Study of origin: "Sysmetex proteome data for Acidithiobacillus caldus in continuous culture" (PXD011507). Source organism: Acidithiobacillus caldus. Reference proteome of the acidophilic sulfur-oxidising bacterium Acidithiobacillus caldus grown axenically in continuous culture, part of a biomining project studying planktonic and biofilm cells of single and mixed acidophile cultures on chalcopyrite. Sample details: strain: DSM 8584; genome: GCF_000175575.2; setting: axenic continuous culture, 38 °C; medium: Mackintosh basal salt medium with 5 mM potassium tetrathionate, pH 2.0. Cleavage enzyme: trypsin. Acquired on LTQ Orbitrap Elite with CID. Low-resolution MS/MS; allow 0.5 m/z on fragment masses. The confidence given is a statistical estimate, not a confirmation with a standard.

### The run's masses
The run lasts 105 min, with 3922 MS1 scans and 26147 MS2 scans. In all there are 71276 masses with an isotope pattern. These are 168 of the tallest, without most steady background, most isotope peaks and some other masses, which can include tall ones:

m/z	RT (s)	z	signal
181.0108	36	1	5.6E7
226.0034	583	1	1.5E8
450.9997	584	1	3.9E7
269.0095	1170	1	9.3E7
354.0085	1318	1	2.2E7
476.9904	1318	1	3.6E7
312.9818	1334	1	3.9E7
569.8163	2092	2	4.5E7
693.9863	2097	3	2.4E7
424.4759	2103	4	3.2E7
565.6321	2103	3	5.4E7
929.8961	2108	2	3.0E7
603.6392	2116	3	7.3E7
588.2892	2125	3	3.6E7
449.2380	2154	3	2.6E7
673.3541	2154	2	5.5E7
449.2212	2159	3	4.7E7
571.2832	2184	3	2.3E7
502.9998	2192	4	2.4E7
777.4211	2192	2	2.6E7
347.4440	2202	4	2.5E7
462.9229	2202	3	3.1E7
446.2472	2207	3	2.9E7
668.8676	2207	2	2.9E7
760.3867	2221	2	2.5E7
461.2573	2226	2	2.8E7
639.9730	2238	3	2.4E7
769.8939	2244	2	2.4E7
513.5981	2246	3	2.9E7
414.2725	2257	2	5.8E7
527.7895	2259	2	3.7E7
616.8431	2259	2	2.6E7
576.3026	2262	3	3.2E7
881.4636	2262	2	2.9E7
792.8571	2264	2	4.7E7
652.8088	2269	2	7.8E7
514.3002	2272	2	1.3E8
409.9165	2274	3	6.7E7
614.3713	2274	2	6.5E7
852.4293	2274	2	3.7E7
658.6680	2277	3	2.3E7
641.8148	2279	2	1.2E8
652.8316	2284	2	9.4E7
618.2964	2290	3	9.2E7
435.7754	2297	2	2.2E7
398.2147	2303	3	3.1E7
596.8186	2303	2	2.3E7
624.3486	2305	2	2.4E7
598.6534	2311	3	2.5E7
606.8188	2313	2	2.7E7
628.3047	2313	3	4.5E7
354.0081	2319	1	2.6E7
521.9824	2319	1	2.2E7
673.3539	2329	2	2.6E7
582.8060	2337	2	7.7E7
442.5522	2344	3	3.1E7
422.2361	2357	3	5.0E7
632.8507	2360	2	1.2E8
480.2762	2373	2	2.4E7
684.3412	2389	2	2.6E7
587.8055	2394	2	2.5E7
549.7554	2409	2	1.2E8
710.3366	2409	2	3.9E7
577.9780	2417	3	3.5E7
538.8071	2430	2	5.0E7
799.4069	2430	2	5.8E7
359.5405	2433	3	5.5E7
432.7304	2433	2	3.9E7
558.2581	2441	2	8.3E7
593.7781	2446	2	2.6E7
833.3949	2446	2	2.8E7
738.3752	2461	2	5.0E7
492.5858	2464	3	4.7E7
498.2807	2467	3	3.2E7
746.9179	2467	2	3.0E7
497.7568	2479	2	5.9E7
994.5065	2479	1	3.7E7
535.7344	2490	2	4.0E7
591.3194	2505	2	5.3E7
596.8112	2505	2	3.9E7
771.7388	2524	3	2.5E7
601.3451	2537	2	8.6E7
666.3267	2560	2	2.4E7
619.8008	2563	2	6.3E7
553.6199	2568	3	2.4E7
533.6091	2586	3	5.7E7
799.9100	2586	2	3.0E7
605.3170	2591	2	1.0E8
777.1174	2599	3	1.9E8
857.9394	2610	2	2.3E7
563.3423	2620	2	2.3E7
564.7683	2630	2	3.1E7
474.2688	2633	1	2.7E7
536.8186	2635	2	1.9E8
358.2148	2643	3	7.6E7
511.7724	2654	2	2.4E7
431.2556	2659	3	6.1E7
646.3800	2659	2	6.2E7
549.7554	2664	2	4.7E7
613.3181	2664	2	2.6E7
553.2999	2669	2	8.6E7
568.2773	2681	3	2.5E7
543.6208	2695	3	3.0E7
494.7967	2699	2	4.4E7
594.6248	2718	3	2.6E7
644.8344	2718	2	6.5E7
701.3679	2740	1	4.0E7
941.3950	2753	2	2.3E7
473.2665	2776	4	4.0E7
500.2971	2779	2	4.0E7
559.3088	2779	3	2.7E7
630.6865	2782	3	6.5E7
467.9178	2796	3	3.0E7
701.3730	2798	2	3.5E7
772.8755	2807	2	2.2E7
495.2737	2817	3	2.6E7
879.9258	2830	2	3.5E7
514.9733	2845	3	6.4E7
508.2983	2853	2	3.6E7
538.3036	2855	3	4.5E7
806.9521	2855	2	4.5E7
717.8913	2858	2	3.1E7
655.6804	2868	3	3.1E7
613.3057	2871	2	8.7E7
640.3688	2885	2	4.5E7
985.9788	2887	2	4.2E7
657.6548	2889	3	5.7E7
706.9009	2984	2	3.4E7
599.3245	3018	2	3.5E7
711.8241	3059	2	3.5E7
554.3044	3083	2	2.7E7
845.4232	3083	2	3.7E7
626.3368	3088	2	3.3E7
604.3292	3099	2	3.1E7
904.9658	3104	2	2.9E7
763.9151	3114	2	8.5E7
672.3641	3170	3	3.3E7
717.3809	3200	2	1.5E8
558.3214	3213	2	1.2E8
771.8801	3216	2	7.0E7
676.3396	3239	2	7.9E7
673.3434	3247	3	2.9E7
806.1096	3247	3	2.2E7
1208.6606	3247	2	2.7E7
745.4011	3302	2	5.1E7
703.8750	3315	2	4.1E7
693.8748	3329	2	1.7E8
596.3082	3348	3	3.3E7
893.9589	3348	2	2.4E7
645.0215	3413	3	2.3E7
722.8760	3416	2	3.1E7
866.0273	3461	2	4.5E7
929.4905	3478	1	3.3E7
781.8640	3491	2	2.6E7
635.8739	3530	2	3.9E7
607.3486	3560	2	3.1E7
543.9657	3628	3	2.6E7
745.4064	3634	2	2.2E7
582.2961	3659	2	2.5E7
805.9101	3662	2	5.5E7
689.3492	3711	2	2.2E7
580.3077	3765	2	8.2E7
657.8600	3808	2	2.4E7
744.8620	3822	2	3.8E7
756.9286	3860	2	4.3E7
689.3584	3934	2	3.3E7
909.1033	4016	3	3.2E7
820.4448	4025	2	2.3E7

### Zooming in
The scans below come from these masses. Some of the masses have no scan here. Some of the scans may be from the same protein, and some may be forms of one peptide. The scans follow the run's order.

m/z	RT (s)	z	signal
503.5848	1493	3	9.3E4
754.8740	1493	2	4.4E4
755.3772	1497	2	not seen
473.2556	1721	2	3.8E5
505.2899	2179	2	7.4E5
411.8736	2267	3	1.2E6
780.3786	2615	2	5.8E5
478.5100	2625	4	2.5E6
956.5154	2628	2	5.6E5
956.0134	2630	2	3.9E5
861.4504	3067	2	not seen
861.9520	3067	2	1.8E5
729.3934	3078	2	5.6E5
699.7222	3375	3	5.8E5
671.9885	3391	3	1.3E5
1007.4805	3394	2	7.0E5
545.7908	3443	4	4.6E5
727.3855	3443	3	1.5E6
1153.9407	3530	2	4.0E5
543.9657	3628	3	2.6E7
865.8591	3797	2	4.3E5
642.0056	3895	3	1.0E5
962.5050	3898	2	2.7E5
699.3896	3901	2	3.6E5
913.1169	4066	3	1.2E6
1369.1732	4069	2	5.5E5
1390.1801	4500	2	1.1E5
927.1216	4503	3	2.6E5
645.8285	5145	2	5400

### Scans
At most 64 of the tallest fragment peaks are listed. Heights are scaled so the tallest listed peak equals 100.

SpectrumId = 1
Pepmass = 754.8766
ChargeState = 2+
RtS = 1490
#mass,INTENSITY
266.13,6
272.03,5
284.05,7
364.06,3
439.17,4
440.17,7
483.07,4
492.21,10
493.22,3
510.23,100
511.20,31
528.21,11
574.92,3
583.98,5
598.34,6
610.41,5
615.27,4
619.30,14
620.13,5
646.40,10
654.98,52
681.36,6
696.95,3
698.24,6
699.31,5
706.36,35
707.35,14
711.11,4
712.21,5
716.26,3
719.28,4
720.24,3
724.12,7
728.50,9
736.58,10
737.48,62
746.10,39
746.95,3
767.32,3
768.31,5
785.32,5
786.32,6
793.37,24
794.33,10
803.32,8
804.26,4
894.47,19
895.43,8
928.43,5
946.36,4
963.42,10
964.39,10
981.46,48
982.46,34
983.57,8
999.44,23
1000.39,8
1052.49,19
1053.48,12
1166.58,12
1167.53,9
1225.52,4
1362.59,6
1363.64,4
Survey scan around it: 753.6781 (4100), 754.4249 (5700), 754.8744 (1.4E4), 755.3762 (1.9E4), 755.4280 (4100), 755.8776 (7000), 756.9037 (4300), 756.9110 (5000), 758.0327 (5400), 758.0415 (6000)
Candidate: AEAANASTSPVPEHK
Est. probability: 0.99
From: Pilus assembly protein PilP (BAE27_14555, A0A1E7YJC8)
Peak identities: 510.23: y4, 654.98: y13++, 981.46: y9, 746.10: precursor-H2O++, 706.36: y6, 982.46: y9 M+1, 511.20: y4 M+1, 793.37: y7, 999.44: b11, 1052.49: y10, 894.47: y8, 707.35: y6 M+1, 619.30: y12++, 1166.58: y11, 1053.48: y10 M+1, 528.21: b6, 963.42: y9-H2O, 492.21: y4-H2O, 794.33: y7 M+1, 1167.53: y11 M+1, 895.43: y8 M+1, 1000.39: b11 M+1, 803.32: b9, 440.17: b5-NH3, 284.05: y2, 266.13: y2-H2O, 598.34: b7-NH3, 698.24: b8-H2O, 786.32: b9-NH3, 1362.59: b14, 583.98: y11++, 785.32: b9-H2O, 272.03: b3, 615.27: b7, 719.28: y14++, 804.26: b9 M+1, 439.17: b5-H2O, 1363.64: b14 M+1, 1225.52: b13, 716.26: b8

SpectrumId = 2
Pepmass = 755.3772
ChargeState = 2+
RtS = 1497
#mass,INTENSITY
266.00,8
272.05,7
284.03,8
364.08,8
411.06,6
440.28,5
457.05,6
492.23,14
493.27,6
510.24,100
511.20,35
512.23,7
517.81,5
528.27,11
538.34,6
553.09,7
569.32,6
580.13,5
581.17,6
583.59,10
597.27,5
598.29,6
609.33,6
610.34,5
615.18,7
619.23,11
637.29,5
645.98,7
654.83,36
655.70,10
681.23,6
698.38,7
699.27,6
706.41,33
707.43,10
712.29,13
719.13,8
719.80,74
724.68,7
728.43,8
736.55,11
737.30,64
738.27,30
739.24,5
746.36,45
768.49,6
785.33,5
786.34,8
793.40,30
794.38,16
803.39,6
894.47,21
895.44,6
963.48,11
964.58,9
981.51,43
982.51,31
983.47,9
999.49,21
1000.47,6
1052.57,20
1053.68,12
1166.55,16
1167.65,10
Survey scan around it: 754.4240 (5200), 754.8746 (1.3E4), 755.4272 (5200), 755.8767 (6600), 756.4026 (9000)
Candidate: AEAANASTSPVPEHK as its M+1 isotope
Est. probability: 0.99
From: Pilus assembly protein PilP (BAE27_14555, A0A1E7YJC8)
Peak identities: 510.24: y4, 719.80: y14++, 746.36: precursor-H2O++, 981.51: y9, 654.83: y13++, 511.20: y4 M+1, 706.41: y6, 982.51: y9 M+1, 793.40: y7, 894.47: y8, 999.49: b11, 1052.57: y10, 1166.55: y11, 794.38: y7 M+1, 492.23: y4-H2O, 1053.68: y10 M+1, 963.48: y9-H2O, 528.27: b6, 619.23: y12++, 707.43: y6 M+1, 1167.65: y11 M+1, 964.58: y9-H2O M+1, 284.03: y2, 786.34: b9-NH3, 698.38: b8-H2O, 615.18: b7, 272.05: b3, 598.29: b7-NH3, 803.39: b9, 895.44: y8 M+1, 609.33: y5, 1000.47: b11 M+1, 597.27: b7-H2O, 440.28: b5-NH3, 785.33: b9-H2O

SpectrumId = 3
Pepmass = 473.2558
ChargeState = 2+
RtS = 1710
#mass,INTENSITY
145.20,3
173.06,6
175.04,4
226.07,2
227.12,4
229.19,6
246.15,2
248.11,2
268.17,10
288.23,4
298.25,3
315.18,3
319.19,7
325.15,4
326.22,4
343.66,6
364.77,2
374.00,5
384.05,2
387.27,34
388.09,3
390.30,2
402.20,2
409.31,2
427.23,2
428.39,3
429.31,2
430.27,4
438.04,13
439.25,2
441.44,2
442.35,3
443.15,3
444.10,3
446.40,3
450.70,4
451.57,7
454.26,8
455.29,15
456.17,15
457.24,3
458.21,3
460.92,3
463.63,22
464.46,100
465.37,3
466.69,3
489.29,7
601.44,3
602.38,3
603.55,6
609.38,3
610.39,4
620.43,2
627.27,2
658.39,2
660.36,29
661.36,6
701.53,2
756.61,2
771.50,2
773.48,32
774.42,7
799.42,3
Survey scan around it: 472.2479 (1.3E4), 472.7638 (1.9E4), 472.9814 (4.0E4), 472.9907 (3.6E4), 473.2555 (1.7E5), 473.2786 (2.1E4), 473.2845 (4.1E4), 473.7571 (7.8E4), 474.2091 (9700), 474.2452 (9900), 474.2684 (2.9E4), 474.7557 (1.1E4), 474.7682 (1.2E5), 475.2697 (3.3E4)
Candidate: ATLGNGIGDK
Est. probability: 0.98
From: Pilus assembly protein PilP (BAE27_14555, A0A1E7YJC8)
Peak identities: 464.46: precursor-H2O++, 387.27: y8++, 773.48: y8, 660.36: y7, 438.04: y9++, 268.17: b3-H2O, 489.29: y5, 319.19: y3, 774.42: y8 M+1, 173.06: b2, 661.36: y7 M+1, 610.39: b7-NH3, 325.15: b4-H2O, 799.42: b9, 145.20: a2, 609.38: b7-H2O, 315.18: a4

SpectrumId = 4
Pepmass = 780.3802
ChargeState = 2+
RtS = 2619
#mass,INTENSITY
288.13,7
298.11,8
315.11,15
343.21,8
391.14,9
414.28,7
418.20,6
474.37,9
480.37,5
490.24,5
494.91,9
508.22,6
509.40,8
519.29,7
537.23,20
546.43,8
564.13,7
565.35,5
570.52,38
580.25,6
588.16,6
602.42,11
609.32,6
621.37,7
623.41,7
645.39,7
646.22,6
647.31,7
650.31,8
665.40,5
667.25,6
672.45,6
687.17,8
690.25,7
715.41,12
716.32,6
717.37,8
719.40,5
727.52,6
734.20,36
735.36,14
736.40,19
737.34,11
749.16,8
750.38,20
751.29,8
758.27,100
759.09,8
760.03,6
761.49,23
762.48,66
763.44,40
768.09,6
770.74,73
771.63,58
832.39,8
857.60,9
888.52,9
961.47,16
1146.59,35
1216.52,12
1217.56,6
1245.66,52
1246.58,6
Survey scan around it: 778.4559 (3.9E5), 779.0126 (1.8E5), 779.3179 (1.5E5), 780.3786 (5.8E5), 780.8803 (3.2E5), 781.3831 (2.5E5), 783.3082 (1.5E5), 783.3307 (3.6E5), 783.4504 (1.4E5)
Candidate: WQVGQEDDQSVLR
Est. probability: 0.99
From: MlaB-like STAS domain-containing protein (BAE30_10230, A0A1E7YU14)
Peak identities: 1245.66: y11, 1146.59: y10, 961.47: y8, 315.11: b2, 602.42: y5, 474.37: y4, 832.39: y7, 717.37: y6, 298.11: b2-NH3, 414.28: b3, 623.41: y11++, 288.13: y2, 1246.58: y11 M+1

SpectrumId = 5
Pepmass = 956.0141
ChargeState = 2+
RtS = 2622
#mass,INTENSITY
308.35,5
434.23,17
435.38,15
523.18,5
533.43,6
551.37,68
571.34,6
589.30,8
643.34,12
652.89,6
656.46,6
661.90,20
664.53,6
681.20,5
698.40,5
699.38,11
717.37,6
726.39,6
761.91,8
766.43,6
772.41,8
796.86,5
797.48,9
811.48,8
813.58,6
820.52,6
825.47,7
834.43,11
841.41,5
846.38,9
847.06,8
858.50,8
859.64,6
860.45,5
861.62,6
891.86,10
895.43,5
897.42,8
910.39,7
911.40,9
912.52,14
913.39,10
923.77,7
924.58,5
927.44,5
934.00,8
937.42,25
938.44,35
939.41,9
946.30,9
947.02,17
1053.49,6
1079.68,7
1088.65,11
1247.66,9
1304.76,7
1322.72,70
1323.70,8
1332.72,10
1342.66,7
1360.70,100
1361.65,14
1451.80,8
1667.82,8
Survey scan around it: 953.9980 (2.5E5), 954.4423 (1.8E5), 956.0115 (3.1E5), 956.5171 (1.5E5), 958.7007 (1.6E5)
Candidate: AFVAAEPHTEGHIPPLPK
Est. probability: 0.99
From: Pilus assembly protein PilP (BAE27_14555, A0A1E7YJC8)
Peak identities: 1360.70: b13, 1322.72: y12, 551.37: y5, 661.90: y12++, 947.02: precursor-H2O++, 1361.65: b13 M+1, 1088.65: y10, 834.43: b16++, 1332.72: a13, 1247.66: b12, 797.48: y15++, 761.91: y14++, 589.30: b6, 1323.70: y12 M+1, 847.06: y16++, 858.50: y8, 1667.82: b16, 1451.80: y13, 1342.66: b13-H2O, 1304.76: y12-H2O, 1053.49: b10, 533.43: y5-H2O, 664.53: y6, 726.39: y13++, 652.89: y12-H2O++, 717.37: y13-H2O++, 571.34: b6-H2O

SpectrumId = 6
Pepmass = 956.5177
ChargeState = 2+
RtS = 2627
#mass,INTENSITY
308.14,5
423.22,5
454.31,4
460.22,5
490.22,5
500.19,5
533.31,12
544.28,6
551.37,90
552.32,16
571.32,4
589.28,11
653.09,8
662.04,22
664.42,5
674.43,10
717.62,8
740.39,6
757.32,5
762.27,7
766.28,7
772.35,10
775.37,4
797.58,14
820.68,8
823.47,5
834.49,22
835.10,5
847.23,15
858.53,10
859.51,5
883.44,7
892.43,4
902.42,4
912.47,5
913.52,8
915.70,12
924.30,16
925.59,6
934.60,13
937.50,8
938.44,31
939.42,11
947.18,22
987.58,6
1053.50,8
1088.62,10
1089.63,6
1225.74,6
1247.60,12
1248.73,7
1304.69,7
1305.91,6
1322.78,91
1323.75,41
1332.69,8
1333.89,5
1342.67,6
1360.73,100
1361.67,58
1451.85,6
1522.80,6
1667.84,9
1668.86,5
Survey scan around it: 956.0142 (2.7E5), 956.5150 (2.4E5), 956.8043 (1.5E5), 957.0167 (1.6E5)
Candidate: AFVAAEPHTEGHIPPLPK as its M+1 isotope
Est. probability: 0.99
From: Pilus assembly protein PilP (BAE27_14555, A0A1E7YJC8)
Peak identities: 1360.73: b13, 1322.78: y12, 551.37: y5, 1361.67: b13 M+1, 1323.75: y12 M+1, 834.49: b16++, 662.04: y12++, 947.18: precursor-H2O++, 552.32: y5 M+1, 847.23: y16++, 797.58: y15++, 1247.60: b12, 533.31: y5-H2O, 589.28: b6, 858.53: y8, 1088.62: y10, 1667.84: b16, 1053.50: b10, 1332.69: a13, 717.62: y13-H2O++, 1248.73: b12 M+1, 1304.69: y12-H2O, 1342.67: b13-H2O, 1451.85: y13, 1225.74: y11, 1522.80: y14, 987.58: y9, 1089.63: y10 M+1, 823.47: b8, 859.51: y8 M+1, 664.42: y6, 1668.86: b16 M+1, 460.22: b5, 454.31: y4, 571.32: b6-H2O

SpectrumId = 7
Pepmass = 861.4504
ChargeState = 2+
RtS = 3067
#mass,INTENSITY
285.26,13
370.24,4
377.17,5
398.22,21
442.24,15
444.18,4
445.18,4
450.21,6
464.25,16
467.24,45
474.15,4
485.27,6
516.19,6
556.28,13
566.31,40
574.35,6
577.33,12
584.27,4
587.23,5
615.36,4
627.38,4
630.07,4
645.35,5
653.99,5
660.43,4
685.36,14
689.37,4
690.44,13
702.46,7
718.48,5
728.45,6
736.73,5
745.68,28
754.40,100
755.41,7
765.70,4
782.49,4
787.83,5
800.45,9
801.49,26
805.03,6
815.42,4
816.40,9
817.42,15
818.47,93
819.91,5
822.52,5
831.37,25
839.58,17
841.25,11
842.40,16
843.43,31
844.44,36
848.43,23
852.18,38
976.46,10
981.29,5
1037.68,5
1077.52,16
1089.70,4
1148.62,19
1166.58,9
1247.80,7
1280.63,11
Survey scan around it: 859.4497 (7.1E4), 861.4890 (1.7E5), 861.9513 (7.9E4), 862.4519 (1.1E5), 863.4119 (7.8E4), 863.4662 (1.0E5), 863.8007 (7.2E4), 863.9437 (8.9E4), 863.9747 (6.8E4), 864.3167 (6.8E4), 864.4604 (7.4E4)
Candidate: ITPYVATQYENPLGR
Est. probability: 0.99
From: Pilus assembly protein PilP (BAE27_14555, A0A1E7YJC8)
Peak identities: 754.40: y13++, 852.18: precursor-H2O++, 831.37: y7-NH3, 848.43: y7, 1148.62: y10, 1077.52: y9, 442.24: y4, 685.36: y6, 556.28: y5 or b5-H2O, 1280.63: b11, 976.46: y8, 1166.58: b10, 574.35: b5, 728.45: b7-H2O, 805.03: y14++, 645.35: b6, 718.48: a7, 627.38: b6-H2O

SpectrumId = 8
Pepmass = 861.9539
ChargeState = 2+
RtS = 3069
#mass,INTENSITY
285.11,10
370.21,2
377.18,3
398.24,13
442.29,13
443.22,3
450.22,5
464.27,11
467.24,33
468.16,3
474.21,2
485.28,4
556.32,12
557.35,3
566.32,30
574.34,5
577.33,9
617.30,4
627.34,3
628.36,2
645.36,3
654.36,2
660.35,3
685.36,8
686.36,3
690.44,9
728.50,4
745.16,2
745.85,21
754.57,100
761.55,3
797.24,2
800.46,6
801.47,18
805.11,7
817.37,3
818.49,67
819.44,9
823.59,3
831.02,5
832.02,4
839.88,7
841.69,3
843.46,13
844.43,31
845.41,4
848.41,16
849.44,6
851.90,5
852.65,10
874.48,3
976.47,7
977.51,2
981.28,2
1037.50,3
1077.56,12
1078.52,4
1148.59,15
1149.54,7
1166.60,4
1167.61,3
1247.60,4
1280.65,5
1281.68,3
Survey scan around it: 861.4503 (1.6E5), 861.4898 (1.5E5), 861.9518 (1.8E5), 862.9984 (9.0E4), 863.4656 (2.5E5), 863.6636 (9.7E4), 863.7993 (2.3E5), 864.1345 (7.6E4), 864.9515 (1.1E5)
Candidate: ITPYVATQYENPLGR as its M+1 isotope
Est. probability: 0.99
From: Pilus assembly protein PilP (BAE27_14555, A0A1E7YJC8)
Peak identities: 754.57: y13++, 848.41: y7, 1148.59: y10, 442.29: y4, 1077.56: y9, 556.32: y5 or b5-H2O, 852.65: precursor-H2O++, 685.36: y6, 976.47: y8, 849.44: y7 M+1, 1280.65: b11, 574.34: b5, 1247.60: y11, 1166.60: b10, 1078.52: y9 M+1, 728.50: b7-H2O, 617.30: a6, 874.48: b8, 1037.50: b9, 645.36: b6, 1167.61: b10 M+1, 1281.68: b11 M+1, 686.36: y6 M+1, 627.34: b6-H2O, 443.22: y4 M+1, 977.51: y8 M+1

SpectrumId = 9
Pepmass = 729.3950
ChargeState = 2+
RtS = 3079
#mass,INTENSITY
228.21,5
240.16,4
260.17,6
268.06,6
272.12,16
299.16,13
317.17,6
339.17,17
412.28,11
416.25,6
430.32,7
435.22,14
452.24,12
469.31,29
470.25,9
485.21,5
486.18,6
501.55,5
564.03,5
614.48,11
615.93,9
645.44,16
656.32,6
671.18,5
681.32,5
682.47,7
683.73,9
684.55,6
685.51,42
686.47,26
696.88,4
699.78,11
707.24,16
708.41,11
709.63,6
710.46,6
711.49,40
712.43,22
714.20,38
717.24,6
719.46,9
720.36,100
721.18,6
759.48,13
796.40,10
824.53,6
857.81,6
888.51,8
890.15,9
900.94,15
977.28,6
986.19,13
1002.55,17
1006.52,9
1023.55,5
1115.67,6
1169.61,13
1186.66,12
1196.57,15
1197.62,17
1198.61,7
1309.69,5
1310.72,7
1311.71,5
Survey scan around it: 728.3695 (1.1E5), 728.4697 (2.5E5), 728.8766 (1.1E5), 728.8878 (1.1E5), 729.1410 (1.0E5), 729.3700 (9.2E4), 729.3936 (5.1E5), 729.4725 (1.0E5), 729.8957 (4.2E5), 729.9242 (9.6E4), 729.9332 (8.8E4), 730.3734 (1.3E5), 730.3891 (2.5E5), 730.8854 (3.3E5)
Candidate: QTLLNENPLYPR
Est. probability: 0.99
From: Porin (BAE30_13275, A0A1E7YTB4)
Peak identities: 720.36: precursor-H2O++, 1002.55: y8, 272.12: y2, 645.44: y5, 435.22: y3, 1169.61: b10-NH3, 759.48: y6, 1186.66: b10, 796.40: b7-NH3, 1006.52: b9-NH3, 888.51: y7, 682.47: b6-NH3, 1115.67: y9, 1023.55: b9, 681.32: b6-H2O

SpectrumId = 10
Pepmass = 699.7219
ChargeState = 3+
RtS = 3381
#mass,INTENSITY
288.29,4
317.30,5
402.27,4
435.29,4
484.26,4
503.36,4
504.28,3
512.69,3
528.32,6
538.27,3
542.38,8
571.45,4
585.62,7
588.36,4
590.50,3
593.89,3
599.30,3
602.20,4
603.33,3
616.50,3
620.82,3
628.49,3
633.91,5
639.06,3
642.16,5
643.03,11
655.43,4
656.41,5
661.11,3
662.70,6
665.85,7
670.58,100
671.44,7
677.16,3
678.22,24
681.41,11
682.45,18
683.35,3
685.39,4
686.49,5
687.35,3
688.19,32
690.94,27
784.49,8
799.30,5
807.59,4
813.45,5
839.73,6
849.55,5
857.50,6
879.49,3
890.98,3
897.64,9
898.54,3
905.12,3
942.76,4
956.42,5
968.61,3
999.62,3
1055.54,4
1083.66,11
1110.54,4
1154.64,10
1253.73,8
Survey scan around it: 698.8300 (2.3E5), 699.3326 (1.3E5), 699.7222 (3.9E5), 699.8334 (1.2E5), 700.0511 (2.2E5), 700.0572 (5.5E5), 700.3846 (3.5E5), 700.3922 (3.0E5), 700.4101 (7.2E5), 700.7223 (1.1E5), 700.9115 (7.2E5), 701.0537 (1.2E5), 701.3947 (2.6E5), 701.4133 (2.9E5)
Candidate: no reliable match

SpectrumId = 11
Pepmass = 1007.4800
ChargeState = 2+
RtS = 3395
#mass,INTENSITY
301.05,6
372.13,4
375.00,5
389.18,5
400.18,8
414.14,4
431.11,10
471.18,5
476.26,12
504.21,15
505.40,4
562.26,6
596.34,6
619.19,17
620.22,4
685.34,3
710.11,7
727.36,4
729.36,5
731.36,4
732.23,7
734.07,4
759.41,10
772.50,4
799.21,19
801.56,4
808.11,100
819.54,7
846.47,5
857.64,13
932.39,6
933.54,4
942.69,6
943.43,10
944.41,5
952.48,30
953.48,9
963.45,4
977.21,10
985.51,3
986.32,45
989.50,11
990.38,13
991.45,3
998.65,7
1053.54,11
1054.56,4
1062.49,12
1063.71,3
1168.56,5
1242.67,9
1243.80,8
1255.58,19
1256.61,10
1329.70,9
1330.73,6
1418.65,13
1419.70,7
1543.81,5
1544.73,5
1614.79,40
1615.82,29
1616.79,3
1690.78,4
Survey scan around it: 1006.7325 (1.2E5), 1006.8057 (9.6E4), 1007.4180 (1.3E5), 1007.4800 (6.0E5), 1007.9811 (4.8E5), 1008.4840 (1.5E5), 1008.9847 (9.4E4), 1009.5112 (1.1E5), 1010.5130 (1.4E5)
Candidate: GGWVPVYSDTPQQQFPHA
Est. probability: 0.99
From: Acireductone dioxygenase (mtnD, A0A1E7YZA1)
Peak identities: 808.11: y14++, 1614.79: y14, 952.48: y8, 1615.82: y14 M+1, 1255.58: y11, 857.64: y15++, 1418.65: y12, 1062.49: b10, 1053.54: y9, 759.41: b7, 943.43: b9-H2O, 1256.61: y11 M+1, 953.48: y8 M+1, 400.18: b4, 1419.70: y12 M+1, 998.65: precursor-H2O++, 596.34: b6, 301.05: b3, 846.47: b8, 1544.73: b14 M+1, 1168.56: y10, 1543.81: b14, 944.41: b9-H2O M+1, 471.18: y4, 372.13: a4, 1054.56: y9 M+1, 1690.78: b15, 731.36: a7, 727.36: y6

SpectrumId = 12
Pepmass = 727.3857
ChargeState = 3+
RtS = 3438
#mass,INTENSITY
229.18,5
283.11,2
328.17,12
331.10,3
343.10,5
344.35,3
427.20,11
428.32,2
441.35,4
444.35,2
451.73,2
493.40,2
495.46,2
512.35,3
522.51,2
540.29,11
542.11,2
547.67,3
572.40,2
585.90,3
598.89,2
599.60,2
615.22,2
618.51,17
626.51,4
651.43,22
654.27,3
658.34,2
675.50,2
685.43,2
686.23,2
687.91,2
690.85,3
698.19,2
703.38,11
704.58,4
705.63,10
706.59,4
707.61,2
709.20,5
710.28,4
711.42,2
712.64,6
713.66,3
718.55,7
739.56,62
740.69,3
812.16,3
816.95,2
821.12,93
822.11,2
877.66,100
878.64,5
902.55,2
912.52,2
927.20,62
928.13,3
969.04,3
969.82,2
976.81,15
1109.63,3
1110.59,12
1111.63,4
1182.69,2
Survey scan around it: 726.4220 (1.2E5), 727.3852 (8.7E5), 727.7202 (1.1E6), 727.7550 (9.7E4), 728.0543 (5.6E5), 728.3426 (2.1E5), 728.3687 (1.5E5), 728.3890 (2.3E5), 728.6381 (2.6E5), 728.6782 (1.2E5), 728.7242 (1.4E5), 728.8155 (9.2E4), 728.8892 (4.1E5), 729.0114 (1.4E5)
Candidate: DLVVLYPEHPDLETLDRR
Est. probability: 0.99
From: Acireductone dioxygenase (mtnD, A0A1E7YZA1)
Peak identities: 877.66: y14++, 821.12: y13++, 739.56: y12++, 927.20: y15++, 651.43: y16+++, 618.51: y15+++, 976.81: y16++, 328.17: b3, 427.20: b4, 703.38: b6, 540.29: b5, 229.18: b2, 626.51: y10++, 704.58: b6 M+1, 512.35: a5, 331.10: y2, 690.85: y11++, 428.32: b4 M+1, 685.43: b6-H2O

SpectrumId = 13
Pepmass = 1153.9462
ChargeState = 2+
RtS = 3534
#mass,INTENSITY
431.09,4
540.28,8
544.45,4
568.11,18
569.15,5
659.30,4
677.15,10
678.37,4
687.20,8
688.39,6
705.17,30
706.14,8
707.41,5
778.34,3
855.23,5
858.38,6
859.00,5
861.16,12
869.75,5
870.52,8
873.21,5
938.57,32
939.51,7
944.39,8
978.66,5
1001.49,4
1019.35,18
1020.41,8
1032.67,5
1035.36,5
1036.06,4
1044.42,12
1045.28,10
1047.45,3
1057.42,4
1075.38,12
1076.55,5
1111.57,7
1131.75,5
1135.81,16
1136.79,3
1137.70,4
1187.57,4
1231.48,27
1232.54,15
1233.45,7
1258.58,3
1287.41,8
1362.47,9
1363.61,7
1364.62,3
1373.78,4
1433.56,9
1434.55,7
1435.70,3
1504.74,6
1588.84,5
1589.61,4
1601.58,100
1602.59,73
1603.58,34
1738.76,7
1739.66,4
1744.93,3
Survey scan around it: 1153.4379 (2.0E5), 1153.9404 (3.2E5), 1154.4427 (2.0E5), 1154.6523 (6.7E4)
Candidate: no reliable match

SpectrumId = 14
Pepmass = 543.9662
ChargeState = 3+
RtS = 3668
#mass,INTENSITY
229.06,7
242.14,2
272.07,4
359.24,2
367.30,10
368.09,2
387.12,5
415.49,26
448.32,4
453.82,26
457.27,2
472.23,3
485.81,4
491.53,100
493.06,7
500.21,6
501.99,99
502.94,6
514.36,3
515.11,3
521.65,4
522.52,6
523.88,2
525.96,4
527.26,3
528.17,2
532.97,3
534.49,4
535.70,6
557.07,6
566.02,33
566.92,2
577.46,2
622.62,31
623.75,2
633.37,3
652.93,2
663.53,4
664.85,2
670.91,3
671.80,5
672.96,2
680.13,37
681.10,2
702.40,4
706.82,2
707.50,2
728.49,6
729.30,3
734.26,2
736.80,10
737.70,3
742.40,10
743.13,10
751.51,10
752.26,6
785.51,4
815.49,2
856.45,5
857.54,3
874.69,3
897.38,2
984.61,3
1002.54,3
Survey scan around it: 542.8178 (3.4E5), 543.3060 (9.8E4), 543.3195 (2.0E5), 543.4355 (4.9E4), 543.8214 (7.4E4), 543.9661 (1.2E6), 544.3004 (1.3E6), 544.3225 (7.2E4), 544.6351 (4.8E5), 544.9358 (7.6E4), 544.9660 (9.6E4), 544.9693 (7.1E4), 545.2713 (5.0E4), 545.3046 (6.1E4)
Candidate: unknown

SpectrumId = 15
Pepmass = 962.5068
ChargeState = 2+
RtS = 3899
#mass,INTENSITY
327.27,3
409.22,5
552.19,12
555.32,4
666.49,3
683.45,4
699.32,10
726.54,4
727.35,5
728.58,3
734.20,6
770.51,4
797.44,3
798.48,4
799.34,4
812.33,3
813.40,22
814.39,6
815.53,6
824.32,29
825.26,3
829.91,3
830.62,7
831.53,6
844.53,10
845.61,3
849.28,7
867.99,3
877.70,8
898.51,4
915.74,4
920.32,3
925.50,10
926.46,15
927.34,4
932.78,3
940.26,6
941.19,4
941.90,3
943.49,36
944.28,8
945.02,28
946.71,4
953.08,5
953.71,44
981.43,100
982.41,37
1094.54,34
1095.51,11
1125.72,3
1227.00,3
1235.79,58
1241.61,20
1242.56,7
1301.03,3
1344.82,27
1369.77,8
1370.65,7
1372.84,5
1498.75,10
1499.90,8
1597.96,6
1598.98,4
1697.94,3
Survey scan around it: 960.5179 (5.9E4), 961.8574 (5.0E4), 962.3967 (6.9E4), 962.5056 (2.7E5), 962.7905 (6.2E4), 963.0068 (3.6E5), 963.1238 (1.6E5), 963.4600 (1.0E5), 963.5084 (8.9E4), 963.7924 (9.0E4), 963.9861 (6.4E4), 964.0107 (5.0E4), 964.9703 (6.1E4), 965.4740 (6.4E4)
Candidate: QVVVEQFLPNAFGGYQK
Est. probability: 0.99
From: Pilus assembly protein PilP (BAE27_14555, A0A1E7YJC8)
Peak identities: 981.43: y9, 953.71: precursor-H2O++, 982.41: y9 M+1, 943.49: b8, 1094.54: y10, 813.40: b7-NH3, 1241.61: y11, 926.46: b8-NH3, 552.19: y5, 1095.51: y10 M+1, 699.32: y6, 1498.75: y13, 925.50: b8-H2O, 1369.77: y12, 1499.90: y13 M+1, 1242.56: y11 M+1, 1370.65: y12 M+1, 814.39: b7-NH3 M+1, 1372.84: b12, 409.22: b4-NH3, 927.34: b8-NH3 M+1, 555.32: b5, 683.45: b6, 898.51: y16++, 812.33: b7-H2O, 327.27: b3

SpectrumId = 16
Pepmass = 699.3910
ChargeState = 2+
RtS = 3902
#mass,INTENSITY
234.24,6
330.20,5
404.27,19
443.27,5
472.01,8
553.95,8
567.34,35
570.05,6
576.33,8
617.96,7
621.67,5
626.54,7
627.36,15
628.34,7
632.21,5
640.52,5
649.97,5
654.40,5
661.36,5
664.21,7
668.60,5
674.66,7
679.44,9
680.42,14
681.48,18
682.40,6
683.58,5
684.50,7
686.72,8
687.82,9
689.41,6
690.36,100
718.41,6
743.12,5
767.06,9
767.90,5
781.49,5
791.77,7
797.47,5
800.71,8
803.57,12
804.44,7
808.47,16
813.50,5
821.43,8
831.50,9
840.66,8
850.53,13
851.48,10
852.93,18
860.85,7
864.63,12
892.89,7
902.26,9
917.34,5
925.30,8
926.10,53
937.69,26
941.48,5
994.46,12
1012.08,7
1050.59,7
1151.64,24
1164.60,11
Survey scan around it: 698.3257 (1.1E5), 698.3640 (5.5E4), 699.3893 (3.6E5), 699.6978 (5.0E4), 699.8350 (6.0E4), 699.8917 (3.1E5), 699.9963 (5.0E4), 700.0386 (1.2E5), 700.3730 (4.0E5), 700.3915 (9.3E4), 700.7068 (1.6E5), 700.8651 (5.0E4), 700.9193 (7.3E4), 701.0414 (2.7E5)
Candidate: VFTLEQLYGLSK
Est. probability: 0.99
From: Molybdopterin-binding oxidoreductase (BAE27_10165, A0A1E7YLD6)
Peak identities: 690.36: precursor-H2O++, 567.34: y5, 937.69: y8, 1151.64: y10, 404.27: y4, 808.47: y7, 680.42: y6, 994.46: b8, 1164.60: b10, 831.50: b7, 576.33: y10++, 1050.59: y9, 234.24: y2, 718.41: b6, 443.27: b4-H2O, 813.50: b7-H2O, 649.97: y11++

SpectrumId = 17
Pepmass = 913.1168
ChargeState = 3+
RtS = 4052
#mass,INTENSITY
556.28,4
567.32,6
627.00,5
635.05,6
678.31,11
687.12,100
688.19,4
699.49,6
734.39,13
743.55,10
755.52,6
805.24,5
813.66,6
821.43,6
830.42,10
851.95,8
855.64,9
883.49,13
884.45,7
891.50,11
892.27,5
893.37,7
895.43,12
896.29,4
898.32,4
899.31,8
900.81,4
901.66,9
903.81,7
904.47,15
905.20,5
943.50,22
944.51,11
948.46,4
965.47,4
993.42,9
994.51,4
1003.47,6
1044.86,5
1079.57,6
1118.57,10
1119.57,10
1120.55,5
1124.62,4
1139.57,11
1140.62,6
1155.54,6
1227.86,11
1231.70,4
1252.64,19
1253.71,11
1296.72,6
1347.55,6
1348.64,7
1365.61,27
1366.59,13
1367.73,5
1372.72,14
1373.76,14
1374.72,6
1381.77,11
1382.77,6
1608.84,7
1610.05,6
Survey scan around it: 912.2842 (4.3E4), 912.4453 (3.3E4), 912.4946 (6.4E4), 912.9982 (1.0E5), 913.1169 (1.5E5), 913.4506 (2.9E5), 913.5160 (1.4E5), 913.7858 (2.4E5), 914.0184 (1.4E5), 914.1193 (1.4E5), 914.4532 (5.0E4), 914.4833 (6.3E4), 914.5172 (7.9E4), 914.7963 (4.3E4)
Candidate: STATESMTNLSELPPVMTLTTNAAEK
Est. probability: 0.90
From: Iron-sulfur cluster insertion protein ErpA (BAE27_09830, A0A1E7YLU4)
Peak identities: 687.12: y13++, 1365.61: b13, 1252.64: b12, 1373.76: y13 M+1, 1372.72: y13, 734.39: y7, 1366.59: b13 M+1, 895.43: b17++ or a9, 678.31: y13-NH3++ or y13-H2O++, 1253.71: b12 M+1, 743.55: y14++, 993.42: b19-H2O++, 1348.64: b13-NH3, 1079.57: y10, 1124.62: y21++, 948.46: y9

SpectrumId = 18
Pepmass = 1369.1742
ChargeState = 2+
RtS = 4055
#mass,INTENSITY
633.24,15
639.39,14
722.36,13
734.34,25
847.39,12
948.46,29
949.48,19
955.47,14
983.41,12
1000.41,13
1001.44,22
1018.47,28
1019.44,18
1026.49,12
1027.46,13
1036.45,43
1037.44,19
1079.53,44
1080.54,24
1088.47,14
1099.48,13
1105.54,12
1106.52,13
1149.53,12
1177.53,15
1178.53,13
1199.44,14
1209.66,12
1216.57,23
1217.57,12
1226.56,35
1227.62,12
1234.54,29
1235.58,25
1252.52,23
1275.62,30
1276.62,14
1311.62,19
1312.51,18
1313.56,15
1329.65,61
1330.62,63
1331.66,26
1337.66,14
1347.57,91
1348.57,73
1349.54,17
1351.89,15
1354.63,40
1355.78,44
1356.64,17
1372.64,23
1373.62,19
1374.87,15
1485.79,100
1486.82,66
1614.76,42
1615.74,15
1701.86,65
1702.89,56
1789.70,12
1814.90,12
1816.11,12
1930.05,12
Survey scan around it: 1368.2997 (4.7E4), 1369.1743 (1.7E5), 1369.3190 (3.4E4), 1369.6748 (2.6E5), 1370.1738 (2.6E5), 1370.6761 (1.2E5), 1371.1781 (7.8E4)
The same neutral mass as scan 17, at another charge and at about the same time. The peaks in common include that scan's b12, y7, y9, y10 and y13.
Candidate: STATESMTNLSELPPVMTLTTNAAEK
Est. probability: 0.90
From: Iron-sulfur cluster insertion protein ErpA (BAE27_09830, A0A1E7YLU4)
Peak identities: 1485.79: y14, 1347.57: b13-H2O, 1348.57: b13-H2O M+1, 1486.82: y14 M+1, 1701.86: y16, 1702.89: y16 M+1, 1079.53: y10, 1036.45: b10, 1614.76: y15, 1275.62: y12, 1234.54: b12-H2O, 948.46: y9, 1018.47: b10-H2O, 734.34: y7, 1080.54: y10 M+1, 1372.64: y13, 1252.52: b12, 1037.44: b10 M+1, 949.48: y9 M+1, 1373.62: y13 M+1, 633.24: y6, 1615.74: y15 M+1, 1276.62: y12 M+1, 1106.52: b11-NH3, 1789.70: b17, 1105.54: b11-H2O, 847.39: y8, 1814.90: y17

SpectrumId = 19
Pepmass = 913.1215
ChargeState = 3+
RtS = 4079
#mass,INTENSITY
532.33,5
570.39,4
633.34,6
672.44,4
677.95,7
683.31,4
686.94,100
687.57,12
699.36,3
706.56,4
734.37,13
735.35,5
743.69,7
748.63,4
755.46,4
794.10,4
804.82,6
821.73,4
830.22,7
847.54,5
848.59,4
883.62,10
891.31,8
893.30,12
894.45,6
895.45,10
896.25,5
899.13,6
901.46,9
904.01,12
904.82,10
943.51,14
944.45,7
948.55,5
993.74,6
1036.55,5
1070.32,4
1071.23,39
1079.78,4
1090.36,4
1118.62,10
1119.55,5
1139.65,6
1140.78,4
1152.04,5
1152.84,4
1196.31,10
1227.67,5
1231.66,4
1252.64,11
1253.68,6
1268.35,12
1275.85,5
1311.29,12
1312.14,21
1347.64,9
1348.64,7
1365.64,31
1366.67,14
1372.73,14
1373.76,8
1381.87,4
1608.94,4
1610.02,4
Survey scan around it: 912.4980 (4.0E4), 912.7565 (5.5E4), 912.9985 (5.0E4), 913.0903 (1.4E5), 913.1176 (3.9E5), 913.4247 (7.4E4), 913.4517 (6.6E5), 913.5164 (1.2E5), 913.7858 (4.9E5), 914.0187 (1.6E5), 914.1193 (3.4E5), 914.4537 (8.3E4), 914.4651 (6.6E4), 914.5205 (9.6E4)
The same neutral mass as scan 18, at another charge and at about the same time. Recurring here: scan 18's b10, b12, y6, y7, y8, y9 and y13.
Candidate: STATESMTNLSELPPVMTLTTNAAEK
Est. probability: 0.90
From: Iron-sulfur cluster insertion protein ErpA (BAE27_09830, A0A1E7YLU4)
Peak identities: 686.94: y13++, 1365.64: b13, 1366.67: b13 M+1, 1372.73: y13, 734.37: y7, 1252.64: b12, 1196.31: b23++, 895.45: b17++ or a9, 1347.64: b13-H2O, 1373.76: y13 M+1, 743.69: y14++, 1253.68: b12 M+1, 633.34: y6, 948.55: y9, 1036.55: b10, 532.33: y5, 735.35: y7 M+1, 847.54: y8, 683.31: b13++

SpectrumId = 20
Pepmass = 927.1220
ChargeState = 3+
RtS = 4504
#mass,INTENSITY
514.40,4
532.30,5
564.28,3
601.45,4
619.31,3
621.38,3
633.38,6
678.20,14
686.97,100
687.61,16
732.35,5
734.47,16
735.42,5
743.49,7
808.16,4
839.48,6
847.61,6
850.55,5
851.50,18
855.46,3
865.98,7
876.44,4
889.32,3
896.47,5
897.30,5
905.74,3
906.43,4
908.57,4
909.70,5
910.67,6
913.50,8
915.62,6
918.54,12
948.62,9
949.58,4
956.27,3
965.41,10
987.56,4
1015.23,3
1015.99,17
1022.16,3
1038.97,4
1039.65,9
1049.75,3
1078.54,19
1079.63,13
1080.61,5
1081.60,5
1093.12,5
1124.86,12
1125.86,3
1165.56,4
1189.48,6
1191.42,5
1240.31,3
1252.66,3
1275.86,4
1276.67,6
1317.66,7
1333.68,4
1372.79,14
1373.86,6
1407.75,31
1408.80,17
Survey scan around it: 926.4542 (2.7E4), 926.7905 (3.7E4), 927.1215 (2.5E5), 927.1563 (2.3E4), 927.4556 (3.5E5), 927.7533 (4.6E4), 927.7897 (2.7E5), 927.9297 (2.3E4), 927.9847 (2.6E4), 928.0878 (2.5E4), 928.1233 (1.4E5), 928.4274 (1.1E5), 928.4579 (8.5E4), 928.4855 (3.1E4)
Against scan 19, the neutral mass is about 42.00 Da heavier. Shared peaks include that scan's y6, y7, y8, y9, y13, y13++ and y14++. Shifted by that mass: that scan's b10 to 1078.54, b13 to 1407.75.
Candidate: [Acetyl]-STATESMTNLSELPPVMTLTTNAAEK
Est. probability: 0.99
From: Iron-sulfur cluster insertion protein ErpA (BAE27_09830, A0A1E7YLU4)
Peak identities: 686.97: y13++, 1407.75: b13, 1078.54: b10, 1408.80: b13 M+1, 1015.99: y19++, 734.47: y7, 678.20: y13-H2O++, 1372.79: y13, 1079.63: y10, 1124.86: y21++ or b21++, 965.41: b9 or y18++, 948.62: y9, 743.49: y14++, 847.61: y8, 633.38: y6, 1373.86: y13 M+1, 1276.67: b12-H2O, 732.35: b7-H2O, 735.42: y7 M+1, 1080.61: y10 M+1, 808.16: y15++, 1165.56: b11, 949.58: y9 M+1, 1252.66: b24++, 619.31: b6

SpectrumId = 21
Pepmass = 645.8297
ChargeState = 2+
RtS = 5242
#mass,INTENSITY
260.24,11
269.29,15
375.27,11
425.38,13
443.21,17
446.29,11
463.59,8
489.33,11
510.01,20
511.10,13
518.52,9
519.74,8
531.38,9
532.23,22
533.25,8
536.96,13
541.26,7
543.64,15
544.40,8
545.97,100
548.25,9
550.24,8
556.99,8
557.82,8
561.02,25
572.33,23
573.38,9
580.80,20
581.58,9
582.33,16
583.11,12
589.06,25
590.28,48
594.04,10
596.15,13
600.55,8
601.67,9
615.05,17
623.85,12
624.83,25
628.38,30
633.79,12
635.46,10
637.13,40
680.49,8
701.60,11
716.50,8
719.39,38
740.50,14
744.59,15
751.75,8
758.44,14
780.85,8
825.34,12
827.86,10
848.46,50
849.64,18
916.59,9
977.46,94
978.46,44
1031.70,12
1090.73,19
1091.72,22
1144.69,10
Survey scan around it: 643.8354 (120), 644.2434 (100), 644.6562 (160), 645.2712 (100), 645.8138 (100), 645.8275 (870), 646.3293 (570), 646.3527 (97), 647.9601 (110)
Candidate: SLIEEEGSADLK
Est. probability: 0.99
From: Iron-sulfur cluster insertion protein ErpA (BAE27_09830, A0A1E7YLU4)
Peak identities: 545.97: y10++, 977.46: y9, 848.46: y8, 590.28: y6, 978.46: y9 M+1, 637.13: precursor-H2O++, 719.39: y7, 572.33: b5, 849.64: y8 M+1, 443.21: b4, 758.44: b7, 375.27: y3, 489.33: y9++, 260.24: y2, 446.29: y4, 1144.69: b11, 916.59: b9, 573.38: b5 M+1

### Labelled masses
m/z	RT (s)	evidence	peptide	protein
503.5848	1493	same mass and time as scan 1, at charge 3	AEAANASTSPVPEHK	Pilus assembly protein PilP (A0A1E7YJC8)
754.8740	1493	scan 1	AEAANASTSPVPEHK	Pilus assembly protein PilP (A0A1E7YJC8)
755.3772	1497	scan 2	AEAANASTSPVPEHK as its M+1 isotope	Pilus assembly protein PilP (A0A1E7YJC8)
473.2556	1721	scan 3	ATLGNGIGDK	Pilus assembly protein PilP (A0A1E7YJC8)
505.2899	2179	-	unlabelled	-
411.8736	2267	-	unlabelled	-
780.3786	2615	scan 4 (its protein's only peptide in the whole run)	WQVGQEDDQSVLR	MlaB-like STAS domain-containing protein (A0A1E7YU14) (rests on one peptide)
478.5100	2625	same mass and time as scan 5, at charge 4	AFVAAEPHTEGHIPPLPK	Pilus assembly protein PilP (A0A1E7YJC8)
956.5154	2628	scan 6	AFVAAEPHTEGHIPPLPK as its M+1 isotope	Pilus assembly protein PilP (A0A1E7YJC8)
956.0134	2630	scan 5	AFVAAEPHTEGHIPPLPK	Pilus assembly protein PilP (A0A1E7YJC8)
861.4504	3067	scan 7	ITPYVATQYENPLGR	Pilus assembly protein PilP (A0A1E7YJC8)
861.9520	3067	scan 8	ITPYVATQYENPLGR as its M+1 isotope	Pilus assembly protein PilP (A0A1E7YJC8)
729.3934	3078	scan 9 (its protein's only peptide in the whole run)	QTLLNENPLYPR	Porin (A0A1E7YTB4) (rests on one peptide)
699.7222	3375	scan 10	unlabelled	-
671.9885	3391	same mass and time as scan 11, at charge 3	GGWVPVYSDTPQQQFPHA	mtnD
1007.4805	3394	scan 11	GGWVPVYSDTPQQQFPHA	mtnD
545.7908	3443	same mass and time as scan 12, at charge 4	DLVVLYPEHPDLETLDRR	mtnD
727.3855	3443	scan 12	DLVVLYPEHPDLETLDRR	mtnD
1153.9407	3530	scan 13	unlabelled	-
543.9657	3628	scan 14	unlabelled	-
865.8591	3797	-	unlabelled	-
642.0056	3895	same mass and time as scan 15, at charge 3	QVVVEQFLPNAFGGYQK	Pilus assembly protein PilP (A0A1E7YJC8)
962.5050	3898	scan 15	QVVVEQFLPNAFGGYQK	Pilus assembly protein PilP (A0A1E7YJC8)
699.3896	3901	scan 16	VFTLEQLYGLSK	Molybdopterin-binding oxidoreductase (A0A1E7YLD6)
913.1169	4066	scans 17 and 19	STATESMTNLSELPPVMTLTTNAAEK	Iron-sulfur cluster insertion protein ErpA (A0A1E7YLU4)
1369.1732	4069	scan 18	STATESMTNLSELPPVMTLTTNAAEK	Iron-sulfur cluster insertion protein ErpA (A0A1E7YLU4)
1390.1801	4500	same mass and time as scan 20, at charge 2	[Acetyl]-STATESMTNLSELPPVMTLTTNAAEK	Iron-sulfur cluster insertion protein ErpA (A0A1E7YLU4)
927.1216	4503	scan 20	[Acetyl]-STATESMTNLSELPPVMTLTTNAAEK	Iron-sulfur cluster insertion protein ErpA (A0A1E7YLU4)
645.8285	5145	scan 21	SLIEEEGSADLK	Iron-sulfur cluster insertion protein ErpA (A0A1E7YLU4)

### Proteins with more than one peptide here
- Scans 1, 2, 3, 5, 6, 7, 8 and 15: 5 peptides of Pilus assembly protein PilP (BAE27_14555, A0A1E7YJC8). These scans cover residues 31-63, 76-90, 131-140 and 153-169 of its 180 residues.
- Scans 11 and 12: 2 peptides of Acireductone dioxygenase (mtnD, A0A1E7YZA1). These scans cover residues 78-95 and 165-182 of its 182 residues.
- Scans 17, 18, 19, 20 and 21: 2 peptides of Iron-sulfur cluster insertion protein ErpA (BAE27_09830, A0A1E7YLU4). These scans cover residues 2-27 and 30-41 of its 123 residues.